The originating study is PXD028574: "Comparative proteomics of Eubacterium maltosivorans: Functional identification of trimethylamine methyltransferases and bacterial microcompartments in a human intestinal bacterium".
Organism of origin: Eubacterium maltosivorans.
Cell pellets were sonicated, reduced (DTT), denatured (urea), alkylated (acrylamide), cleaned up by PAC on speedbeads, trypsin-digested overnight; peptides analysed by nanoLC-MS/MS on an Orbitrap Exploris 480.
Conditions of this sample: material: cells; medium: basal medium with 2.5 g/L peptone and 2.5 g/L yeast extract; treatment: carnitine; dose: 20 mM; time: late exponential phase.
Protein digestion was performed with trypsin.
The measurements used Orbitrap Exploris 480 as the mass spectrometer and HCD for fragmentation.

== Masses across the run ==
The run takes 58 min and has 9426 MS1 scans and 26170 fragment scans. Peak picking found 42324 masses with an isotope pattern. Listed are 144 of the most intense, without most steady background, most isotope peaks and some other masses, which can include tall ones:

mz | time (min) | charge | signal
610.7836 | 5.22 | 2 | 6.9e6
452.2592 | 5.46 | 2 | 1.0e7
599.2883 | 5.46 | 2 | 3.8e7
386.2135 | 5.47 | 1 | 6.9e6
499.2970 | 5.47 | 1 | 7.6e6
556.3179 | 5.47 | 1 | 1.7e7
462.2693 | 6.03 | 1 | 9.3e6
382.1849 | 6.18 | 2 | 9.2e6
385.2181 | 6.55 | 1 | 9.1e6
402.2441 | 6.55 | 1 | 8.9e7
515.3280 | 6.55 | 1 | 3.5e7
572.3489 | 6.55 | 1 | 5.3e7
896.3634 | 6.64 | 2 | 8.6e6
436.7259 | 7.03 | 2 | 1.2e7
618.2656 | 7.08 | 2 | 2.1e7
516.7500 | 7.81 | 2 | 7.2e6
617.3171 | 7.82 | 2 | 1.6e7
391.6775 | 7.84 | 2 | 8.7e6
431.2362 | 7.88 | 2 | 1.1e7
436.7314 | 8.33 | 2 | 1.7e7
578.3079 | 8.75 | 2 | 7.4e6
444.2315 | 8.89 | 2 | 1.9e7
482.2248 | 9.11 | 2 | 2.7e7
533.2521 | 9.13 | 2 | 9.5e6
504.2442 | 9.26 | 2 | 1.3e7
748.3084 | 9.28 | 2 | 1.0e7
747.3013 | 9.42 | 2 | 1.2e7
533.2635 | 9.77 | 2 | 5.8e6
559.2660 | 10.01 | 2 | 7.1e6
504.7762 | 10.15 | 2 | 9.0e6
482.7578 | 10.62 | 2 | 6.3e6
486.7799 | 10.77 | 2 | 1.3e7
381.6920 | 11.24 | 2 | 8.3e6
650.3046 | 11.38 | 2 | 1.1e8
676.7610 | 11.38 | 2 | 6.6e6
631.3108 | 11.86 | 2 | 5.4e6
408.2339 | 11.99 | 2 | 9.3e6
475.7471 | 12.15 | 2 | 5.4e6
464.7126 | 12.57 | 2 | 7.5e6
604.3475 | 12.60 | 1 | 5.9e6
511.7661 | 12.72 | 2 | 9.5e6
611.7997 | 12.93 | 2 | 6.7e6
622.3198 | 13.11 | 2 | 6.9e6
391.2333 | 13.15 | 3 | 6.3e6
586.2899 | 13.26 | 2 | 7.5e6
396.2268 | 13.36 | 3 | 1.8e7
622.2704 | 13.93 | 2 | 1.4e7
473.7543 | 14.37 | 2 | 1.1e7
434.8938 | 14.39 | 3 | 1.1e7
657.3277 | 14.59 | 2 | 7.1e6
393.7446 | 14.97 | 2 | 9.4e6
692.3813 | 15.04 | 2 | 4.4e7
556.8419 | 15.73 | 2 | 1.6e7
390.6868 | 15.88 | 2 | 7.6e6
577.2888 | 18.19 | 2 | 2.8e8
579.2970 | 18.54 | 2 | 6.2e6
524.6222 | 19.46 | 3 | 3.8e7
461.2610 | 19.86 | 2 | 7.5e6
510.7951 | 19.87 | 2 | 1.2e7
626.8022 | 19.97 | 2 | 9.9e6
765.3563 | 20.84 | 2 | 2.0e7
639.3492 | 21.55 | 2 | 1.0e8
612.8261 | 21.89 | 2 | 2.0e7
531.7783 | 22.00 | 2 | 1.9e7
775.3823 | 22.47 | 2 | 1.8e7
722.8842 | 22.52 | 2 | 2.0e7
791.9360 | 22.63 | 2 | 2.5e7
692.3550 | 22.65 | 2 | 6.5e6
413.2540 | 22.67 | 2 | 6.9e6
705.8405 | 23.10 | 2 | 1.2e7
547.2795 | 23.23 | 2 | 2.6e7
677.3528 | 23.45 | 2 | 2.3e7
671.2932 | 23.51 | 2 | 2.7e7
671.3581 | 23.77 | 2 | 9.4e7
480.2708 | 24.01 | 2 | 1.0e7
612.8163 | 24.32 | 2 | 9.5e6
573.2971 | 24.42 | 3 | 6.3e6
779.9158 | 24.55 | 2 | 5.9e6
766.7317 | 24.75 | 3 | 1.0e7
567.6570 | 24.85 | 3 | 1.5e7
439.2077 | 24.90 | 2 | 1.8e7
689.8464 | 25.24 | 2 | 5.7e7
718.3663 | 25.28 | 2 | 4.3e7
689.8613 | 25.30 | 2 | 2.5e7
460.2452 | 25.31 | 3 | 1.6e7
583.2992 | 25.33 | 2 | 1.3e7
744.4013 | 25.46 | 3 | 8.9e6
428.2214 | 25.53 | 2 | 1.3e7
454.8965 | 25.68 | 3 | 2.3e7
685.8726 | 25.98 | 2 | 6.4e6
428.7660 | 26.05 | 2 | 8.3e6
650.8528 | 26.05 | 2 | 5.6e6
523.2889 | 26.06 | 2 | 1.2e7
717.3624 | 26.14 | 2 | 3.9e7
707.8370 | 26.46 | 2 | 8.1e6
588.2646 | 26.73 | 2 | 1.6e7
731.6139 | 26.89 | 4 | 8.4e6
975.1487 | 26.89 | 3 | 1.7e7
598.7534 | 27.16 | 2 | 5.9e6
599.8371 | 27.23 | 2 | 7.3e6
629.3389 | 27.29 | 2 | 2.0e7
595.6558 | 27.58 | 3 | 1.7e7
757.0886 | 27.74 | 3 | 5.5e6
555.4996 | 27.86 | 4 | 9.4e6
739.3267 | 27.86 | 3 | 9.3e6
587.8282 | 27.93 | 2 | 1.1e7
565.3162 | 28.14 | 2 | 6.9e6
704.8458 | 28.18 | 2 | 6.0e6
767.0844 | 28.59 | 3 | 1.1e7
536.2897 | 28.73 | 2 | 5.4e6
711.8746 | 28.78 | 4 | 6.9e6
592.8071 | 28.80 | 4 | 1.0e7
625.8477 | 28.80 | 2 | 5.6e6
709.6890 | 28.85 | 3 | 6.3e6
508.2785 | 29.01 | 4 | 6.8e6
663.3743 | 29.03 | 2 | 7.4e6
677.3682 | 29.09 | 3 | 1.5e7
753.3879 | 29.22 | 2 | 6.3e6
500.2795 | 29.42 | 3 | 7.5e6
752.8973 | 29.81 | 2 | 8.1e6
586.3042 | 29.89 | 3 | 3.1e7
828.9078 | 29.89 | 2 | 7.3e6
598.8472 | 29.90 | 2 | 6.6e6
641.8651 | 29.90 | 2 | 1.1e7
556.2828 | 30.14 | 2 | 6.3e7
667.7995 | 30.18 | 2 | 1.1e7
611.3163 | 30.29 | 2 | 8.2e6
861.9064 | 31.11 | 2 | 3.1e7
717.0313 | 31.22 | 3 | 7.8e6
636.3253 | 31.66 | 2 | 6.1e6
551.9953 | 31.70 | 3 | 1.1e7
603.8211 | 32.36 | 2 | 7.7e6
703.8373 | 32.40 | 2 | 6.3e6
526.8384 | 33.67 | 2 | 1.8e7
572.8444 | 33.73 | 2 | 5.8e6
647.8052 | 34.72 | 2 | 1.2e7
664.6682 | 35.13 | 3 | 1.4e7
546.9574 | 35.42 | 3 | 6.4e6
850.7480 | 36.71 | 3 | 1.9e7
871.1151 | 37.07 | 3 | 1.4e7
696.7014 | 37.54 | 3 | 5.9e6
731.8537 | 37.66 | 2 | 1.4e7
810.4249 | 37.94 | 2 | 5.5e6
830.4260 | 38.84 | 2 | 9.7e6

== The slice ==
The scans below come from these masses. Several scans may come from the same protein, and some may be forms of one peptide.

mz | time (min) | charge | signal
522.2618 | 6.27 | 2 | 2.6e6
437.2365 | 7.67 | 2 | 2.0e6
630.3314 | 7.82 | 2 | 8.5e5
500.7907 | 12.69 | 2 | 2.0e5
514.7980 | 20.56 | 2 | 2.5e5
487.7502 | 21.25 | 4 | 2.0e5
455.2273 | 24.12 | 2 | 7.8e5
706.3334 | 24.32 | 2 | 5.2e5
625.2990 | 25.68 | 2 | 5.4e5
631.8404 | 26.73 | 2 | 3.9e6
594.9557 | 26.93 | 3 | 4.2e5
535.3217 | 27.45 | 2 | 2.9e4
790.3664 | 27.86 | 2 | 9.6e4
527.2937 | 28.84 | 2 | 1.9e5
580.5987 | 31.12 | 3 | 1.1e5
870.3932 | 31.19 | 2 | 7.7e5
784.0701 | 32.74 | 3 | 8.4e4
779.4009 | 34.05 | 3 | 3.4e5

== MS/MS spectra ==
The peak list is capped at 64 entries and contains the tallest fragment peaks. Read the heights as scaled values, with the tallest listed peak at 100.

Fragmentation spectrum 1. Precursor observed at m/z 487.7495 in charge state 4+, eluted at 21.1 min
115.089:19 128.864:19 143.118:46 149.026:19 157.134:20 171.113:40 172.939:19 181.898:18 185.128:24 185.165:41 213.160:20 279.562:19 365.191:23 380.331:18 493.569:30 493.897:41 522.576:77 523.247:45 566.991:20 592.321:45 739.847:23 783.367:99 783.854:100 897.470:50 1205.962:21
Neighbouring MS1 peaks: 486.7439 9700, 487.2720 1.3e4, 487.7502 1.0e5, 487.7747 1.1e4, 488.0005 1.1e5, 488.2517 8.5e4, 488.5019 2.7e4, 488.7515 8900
Annotation: 783.367 y(17)++ | 522.576 y(17)+++ | 897.470 y(9) | 143.118 a(2) | 592.321 y(6) | 185.165 internal-LV-CO | 171.113 b(2) | 493.569 y(16)+++ | 185.128 internal-AL | 739.847 y(16)++ | 365.191 y(7)++ | 157.134 internal-AL-CO | 213.160 internal-LV
Possible identities:
- VALVSGGGSGHEPAHGGFVGR - 0.90
From: phosphoenolpyruvate--glycerone phosphotransferase (CPZ25_007840, A0A4P9C8Z4)

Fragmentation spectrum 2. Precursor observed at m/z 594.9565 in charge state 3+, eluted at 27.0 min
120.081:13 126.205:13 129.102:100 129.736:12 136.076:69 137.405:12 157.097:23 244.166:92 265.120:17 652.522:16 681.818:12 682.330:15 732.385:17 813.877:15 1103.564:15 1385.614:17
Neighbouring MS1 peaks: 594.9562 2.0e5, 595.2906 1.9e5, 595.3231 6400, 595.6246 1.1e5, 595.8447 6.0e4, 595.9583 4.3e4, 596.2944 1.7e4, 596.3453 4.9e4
Annotation: 129.102 a(2) | 244.166 y(2) | 136.076 imm(Y) | 157.097 b(2) | 732.385 y(6) | 1103.564 y(9) | 813.877 y(13)++ | 120.081 imm(F) | 681.818 y(11)++
Possible identities:
- GVYTMQFSHYEPVPK - 0.90
From: Elongation factor G (fusA, A0A4P9C8N5)

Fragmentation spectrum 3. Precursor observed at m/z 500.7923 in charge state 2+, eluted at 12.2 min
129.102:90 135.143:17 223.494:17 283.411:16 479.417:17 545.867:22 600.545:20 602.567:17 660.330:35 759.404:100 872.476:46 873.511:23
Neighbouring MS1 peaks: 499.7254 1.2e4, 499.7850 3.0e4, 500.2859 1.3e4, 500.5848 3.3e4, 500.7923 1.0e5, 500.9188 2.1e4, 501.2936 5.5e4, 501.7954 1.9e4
Annotation: 759.404 y(6) | 872.476 y(7) | 660.330 y(5)
Possible identities:
- KIVEELNR - 0.90
From: ATP-dependent protease ATPase subunit HslU (CPZ25_004790, A0A2A5TG64)

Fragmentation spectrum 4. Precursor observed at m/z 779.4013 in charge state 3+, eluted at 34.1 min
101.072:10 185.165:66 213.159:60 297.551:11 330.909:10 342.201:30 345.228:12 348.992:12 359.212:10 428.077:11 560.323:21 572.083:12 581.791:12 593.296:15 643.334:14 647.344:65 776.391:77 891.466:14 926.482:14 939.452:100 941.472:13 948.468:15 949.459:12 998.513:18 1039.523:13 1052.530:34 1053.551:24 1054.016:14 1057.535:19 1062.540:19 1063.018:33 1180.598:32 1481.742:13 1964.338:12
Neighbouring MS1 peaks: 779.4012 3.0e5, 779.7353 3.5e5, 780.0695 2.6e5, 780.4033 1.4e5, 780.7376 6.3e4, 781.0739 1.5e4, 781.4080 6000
Annotation: 939.452 y(8) | 776.391 y(7) | 185.165 a(2) | 647.344 y(6) | 213.159 b(2) | 1052.530 y(9) | 1180.598 y(10) | 342.201 b(3) | 560.323 y(5) | 1057.535 b(10) | 1062.540 y(19)++ | 948.468 y(17)++ | 1054.016 y(19)-NH3++ | 926.482 b(9) | 1481.742 y(13) | 1039.523 b(10)-H2O | 581.791 y(10)-H2O++ | 345.228 y(3) | 101.072 imm(Q)
Possible identities:
- VLEVNGDKAMVQLYESSQGLR - 0.99
From: V-type ATP synthase beta chain (atpB, A0A4P9C4Y7)

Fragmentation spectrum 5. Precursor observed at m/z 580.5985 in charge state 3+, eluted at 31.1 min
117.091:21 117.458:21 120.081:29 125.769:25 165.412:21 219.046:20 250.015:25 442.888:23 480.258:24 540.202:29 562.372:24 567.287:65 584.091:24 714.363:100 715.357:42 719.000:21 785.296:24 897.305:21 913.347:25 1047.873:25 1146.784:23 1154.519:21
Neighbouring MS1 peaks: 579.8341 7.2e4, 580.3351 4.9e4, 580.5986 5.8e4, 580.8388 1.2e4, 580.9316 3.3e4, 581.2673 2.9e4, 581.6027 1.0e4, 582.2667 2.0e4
Annotation: 714.363 y(6) | 567.287 y(5) | 540.202 b(5) | 120.081 imm(F) | 913.347 b(8) | 785.296 b(7) | 480.258 y(4)
Possible identities:
- DHADTMNQLFSAYAR - 0.90
From: V-type ATP synthase beta chain (atpB, A0A4P9C4Y7)

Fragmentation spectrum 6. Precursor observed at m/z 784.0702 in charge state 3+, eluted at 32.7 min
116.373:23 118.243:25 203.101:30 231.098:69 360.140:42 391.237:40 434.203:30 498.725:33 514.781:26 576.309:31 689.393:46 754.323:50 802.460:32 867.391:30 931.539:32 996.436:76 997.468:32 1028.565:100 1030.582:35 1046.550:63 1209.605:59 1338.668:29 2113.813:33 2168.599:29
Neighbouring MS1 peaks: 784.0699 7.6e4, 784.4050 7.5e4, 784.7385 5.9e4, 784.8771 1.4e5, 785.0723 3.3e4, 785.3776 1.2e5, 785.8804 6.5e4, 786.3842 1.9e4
Annotation: 1028.565 y(9) | 996.436 b(8) | 754.323 b(6) | 498.725 b(8)++ | 434.203 b(7)++ | 867.391 b(7) | 514.781 y(9)++
Possible identities:
- HMEDQILEVQVPVQEVVETK - 0.60
From: Transcription termination/antitermination protein NusG (nusG, A0A4P9CEV2), if the peptide is right

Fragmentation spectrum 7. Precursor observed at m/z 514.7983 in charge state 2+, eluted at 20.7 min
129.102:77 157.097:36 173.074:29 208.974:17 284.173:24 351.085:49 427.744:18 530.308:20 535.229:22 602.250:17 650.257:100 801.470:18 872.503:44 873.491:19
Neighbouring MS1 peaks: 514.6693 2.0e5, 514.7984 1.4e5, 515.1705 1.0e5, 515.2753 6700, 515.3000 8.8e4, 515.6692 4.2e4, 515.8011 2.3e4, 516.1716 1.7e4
Annotation: 129.102 a(2) | 872.503 y(8) | 157.097 b(2) | 284.173 y(2) | 530.308 y(4) | 801.470 y(7) | 427.744 y(8)-H2O++
Possible identities:
- GVAGTIFVHK - 0.90
From: phosphoenolpyruvate--glycerone phosphotransferase (CPZ25_007840, A0A4P9C8Z4)

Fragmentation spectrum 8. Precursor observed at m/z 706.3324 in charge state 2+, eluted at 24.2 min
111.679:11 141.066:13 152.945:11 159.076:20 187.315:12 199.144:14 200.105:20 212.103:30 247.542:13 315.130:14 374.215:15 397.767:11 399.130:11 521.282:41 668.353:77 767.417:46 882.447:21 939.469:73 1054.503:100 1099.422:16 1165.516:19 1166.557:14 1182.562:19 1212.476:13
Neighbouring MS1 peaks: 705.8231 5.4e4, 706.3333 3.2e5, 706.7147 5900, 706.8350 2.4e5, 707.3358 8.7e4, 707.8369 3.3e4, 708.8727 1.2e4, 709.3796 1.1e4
Annotation: none made
Possible identities: unknown

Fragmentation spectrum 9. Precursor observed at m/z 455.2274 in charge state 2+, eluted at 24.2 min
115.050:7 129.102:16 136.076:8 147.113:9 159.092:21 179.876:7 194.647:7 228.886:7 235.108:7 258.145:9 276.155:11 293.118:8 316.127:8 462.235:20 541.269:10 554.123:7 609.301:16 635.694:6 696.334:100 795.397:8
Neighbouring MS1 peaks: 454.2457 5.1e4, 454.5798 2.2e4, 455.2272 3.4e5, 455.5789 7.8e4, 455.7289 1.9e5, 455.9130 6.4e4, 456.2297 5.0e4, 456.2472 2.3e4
Annotation: 696.334 y(5) | 159.092 imm(W) | 462.235 y(3) | 609.301 y(4) | 129.102 y(1)-H2O | 276.155 y(2) | 147.113 y(1) | 258.145 y(2)-H2O | 795.397 y(6) | 316.127 internal-WE | 235.108 internal-SF | 115.050 b(2)
Possible identities:
- GGVSFWEK - 0.99
From: Rhodanese-like domain-containing protein (CPZ25_010295, A0A4P9C851)

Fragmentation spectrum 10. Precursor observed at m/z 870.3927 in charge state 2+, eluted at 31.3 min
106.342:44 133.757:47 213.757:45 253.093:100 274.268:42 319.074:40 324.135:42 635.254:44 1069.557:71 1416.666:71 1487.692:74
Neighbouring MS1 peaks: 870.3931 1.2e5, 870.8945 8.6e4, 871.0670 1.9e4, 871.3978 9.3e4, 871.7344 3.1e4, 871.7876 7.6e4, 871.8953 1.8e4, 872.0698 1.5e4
Annotation: 253.093 b(2) | 1487.692 y(13) | 1416.666 y(12) | 1069.557 y(9) | 324.135 b(3)
Possible identities:
- DHADTMNQLFSAYAR - 0.60
From: V-type ATP synthase beta chain (atpB, A0A4P9C4Y7), if the peptide is right

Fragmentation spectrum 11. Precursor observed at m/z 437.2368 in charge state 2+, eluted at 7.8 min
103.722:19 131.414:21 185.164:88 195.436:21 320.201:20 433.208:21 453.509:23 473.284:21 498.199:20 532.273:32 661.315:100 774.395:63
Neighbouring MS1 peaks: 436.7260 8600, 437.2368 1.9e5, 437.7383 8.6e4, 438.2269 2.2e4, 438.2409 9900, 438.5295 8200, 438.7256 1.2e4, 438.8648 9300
Annotation: 661.315 y(6) | 185.164 a(2) | 774.395 y(7) | 532.273 y(5) | 433.208 y(4)
Possible identities:
- VLEVNGDK - 0.99
From: V-type ATP synthase beta chain (atpB, A0A4P9C4Y7)

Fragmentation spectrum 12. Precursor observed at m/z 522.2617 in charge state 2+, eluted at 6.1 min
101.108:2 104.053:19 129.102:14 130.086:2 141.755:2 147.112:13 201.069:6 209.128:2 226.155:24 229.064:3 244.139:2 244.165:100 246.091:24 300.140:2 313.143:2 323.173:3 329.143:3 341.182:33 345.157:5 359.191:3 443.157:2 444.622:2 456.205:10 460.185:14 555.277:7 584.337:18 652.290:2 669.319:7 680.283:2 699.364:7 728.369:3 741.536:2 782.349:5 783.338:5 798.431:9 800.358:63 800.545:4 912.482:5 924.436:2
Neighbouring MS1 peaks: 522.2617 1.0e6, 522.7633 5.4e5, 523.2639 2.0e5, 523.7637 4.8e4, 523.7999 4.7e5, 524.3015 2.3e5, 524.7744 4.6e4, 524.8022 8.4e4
Annotation: 244.165 y(2) | 800.358 b(7) | 341.182 y(3)-H2O | 246.091 b(2) | 226.155 y(2)-H2O | 104.053 imm(M) | 584.337 y(5) | 129.102 y(1)-H2O | 460.185 b(4) | 147.112 y(1) | 456.205 internal-DPKD | 798.431 y(7) | 699.364 y(6) | 912.482 y(8) | 783.338 b(7)-NH3 | 782.349 b(7)-H2O | 345.157 b(3) | 229.064 b(2)-NH3 | 329.143 internal-NVD | 359.191 y(3) | 101.108 imm(K) | 130.086 y(1)-NH3 | 443.157 b(4)-NH3
Possible identities:
- MNVDPKDPK - 0.99
From: Transketolase (CPZ25_010845, A0A4P9C8J2)

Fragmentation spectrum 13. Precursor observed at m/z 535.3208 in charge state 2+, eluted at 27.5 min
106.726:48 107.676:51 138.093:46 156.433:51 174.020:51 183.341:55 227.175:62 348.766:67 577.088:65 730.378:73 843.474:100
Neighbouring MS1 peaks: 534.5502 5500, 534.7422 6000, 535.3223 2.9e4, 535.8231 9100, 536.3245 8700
Annotation: 843.474 y(8) | 730.378 y(7) | 227.175 b(2)
Possible identities:
- LLLGDGVNIR - 0.60
From: Endonuclease VIII (CPZ25_019905, A0A4P9CEY0), if the peptide is right

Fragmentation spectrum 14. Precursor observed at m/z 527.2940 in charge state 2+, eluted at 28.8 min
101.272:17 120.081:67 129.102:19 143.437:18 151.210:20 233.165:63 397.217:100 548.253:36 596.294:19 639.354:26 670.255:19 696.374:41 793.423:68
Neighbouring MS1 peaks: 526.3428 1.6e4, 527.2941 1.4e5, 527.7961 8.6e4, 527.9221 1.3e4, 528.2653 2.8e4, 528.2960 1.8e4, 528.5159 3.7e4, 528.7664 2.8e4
Annotation: 397.217 y(7)++ | 793.423 y(7) | 120.081 imm(F) | 233.165 a(2) | 696.374 y(6) | 548.253 internal-PGYVM | 639.354 y(5) | 129.102 y(1)-H2O
Possible identities:
- LFPGYVMVK - 0.85
From: Transcription termination/antitermination protein NusG (nusG, A0A4P9CEV2)

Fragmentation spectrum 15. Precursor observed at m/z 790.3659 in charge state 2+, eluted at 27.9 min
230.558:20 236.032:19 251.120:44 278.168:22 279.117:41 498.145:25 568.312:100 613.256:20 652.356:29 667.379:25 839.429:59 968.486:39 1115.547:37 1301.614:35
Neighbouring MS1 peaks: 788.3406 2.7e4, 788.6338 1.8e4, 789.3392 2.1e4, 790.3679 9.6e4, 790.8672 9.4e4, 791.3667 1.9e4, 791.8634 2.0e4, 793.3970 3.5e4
Annotation: 568.312 y(6) | 839.429 y(9) | 251.120 a(2) | 279.117 b(2) | 968.486 y(10) | 1115.547 y(11) | 1301.614 y(13) | 667.379 y(7)
Possible identities:
- FMADFEGDVPGAAPR - 0.90
From: S-ribosylhomocysteine lyase (CPZ25_007310, A0A4P9C6U7)

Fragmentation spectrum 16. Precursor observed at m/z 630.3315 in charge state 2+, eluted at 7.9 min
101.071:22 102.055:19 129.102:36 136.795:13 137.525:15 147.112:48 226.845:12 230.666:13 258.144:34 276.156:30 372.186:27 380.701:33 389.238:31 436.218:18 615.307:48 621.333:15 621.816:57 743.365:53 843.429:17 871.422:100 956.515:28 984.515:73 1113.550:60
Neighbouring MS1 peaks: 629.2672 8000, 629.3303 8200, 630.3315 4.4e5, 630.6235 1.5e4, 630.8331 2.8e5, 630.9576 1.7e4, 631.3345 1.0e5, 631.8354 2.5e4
Annotation: 871.422 b(7) | 984.515 b(8) | 1113.550 b(9) | 621.816 precursor-NH3++ | 743.365 b(6) | 147.112 y(1) | 615.307 b(5) | 129.102 y(1)-H2O | 258.144 y(2)-H2O | 389.238 y(3) | 276.156 y(2) | 956.515 a(8) | 372.186 b(6)++ | 101.071 imm(Q) | 102.055 imm(E) | 436.218 b(7)++ | 843.429 a(7)
Possible identities:
- RIESEQQLEK - 0.99
From: Ketol-acid reductoisomerase (NADP(+)) (ilvC, A0A4P9C686)

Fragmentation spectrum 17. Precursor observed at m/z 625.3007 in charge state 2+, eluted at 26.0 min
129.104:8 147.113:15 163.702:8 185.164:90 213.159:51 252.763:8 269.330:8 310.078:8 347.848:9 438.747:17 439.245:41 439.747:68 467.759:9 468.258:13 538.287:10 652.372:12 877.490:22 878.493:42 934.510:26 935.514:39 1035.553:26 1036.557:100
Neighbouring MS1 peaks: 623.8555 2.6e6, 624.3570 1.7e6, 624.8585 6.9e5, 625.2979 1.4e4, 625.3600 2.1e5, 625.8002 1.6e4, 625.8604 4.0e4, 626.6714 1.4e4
Annotation: none made
Possible identities: unknown

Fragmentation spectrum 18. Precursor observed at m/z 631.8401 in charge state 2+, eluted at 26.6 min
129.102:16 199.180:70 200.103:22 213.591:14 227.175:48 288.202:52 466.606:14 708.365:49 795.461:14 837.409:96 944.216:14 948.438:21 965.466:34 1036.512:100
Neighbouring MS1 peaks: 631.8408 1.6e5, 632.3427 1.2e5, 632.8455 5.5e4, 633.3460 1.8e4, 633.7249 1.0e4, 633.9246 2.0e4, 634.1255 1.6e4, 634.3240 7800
Annotation: 1036.512 y(9) | 837.409 y(7) | 199.180 a(2) | 288.202 y(2) | 708.365 y(6) | 227.175 b(2) | 965.466 y(8) | 200.103 internal-AQ | 948.438 y(8)-NH3
Possible identities:
- LLAQEGFTDLR - 0.99
From: Rhodanese-like domain-containing protein (CPZ25_010295, A0A4P9C851)

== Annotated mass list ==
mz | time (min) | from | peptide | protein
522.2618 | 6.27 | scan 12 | MNVDPKDPK | Transketolase (A0A4P9C8J2)
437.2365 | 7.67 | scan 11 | VLEVNGDK | atpB
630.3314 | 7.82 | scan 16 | RIESEQQLEK | ilvC
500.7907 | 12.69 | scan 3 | KIVEELNR | ATP-dependent protease ATPase subunit HslU (A0A2A5TG64)
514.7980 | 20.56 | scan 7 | GVAGTIFVHK | phosphoenolpyruvate--glycerone phosphotransferase (A0A4P9C8Z4)
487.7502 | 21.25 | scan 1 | VALVSGGGSGHEPAHGGFVGR | phosphoenolpyruvate--glycerone phosphotransferase (A0A4P9C8Z4)
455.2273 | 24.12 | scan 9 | GGVSFWEK | Rhodanese-like domain-containing protein (A0A4P9C851)
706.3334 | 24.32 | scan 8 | unlabelled | -
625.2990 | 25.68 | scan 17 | unlabelled | -
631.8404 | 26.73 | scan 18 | LLAQEGFTDLR | Rhodanese-like domain-containing protein (A0A4P9C851)
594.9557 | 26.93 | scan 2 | GVYTMQFSHYEPVPK | fusA
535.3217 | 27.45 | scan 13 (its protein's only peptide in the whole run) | LLLGDGVNIR (uncertain) | Endonuclease VIII (A0A4P9CEY0), if the peptide is right (rests on one peptide)
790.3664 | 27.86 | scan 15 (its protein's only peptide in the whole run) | FMADFEGDVPGAAPR | S-ribosylhomocysteine lyase (A0A4P9C6U7) (rests on one peptide)
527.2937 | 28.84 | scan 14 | LFPGYVMVK | nusG
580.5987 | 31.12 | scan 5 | DHADTMNQLFSAYAR | atpB
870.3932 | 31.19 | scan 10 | DHADTMNQLFSAYAR (uncertain) | atpB, if the peptide is right
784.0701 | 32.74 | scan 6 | HMEDQILEVQVPVQEVVETK (uncertain) | nusG, if the peptide is right
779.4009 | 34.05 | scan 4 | VLEVNGDKAMVQLYESSQGLR | atpB

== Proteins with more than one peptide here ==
- Scans 1 and 7: 2 peptides of phosphoenolpyruvate--glycerone phosphotransferase (CPZ25_007840, A0A4P9C8Z4). These scans cover residues 46-66 and 149-158 of its 330 residues.
- Scans 4, 5 and 11: 3 peptides of V-type ATP synthase beta chain (atpB, A0A4P9C4Y7). These scans cover residues 44-64 and 364-378 of its 469 residues. Scan 10 may belong here too.
- Scans 9 and 18: 2 peptides of Rhodanese-like domain-containing protein (CPZ25_010295, A0A4P9C851). These scans cover residues 84-94 and 98-105 of its 109 residues.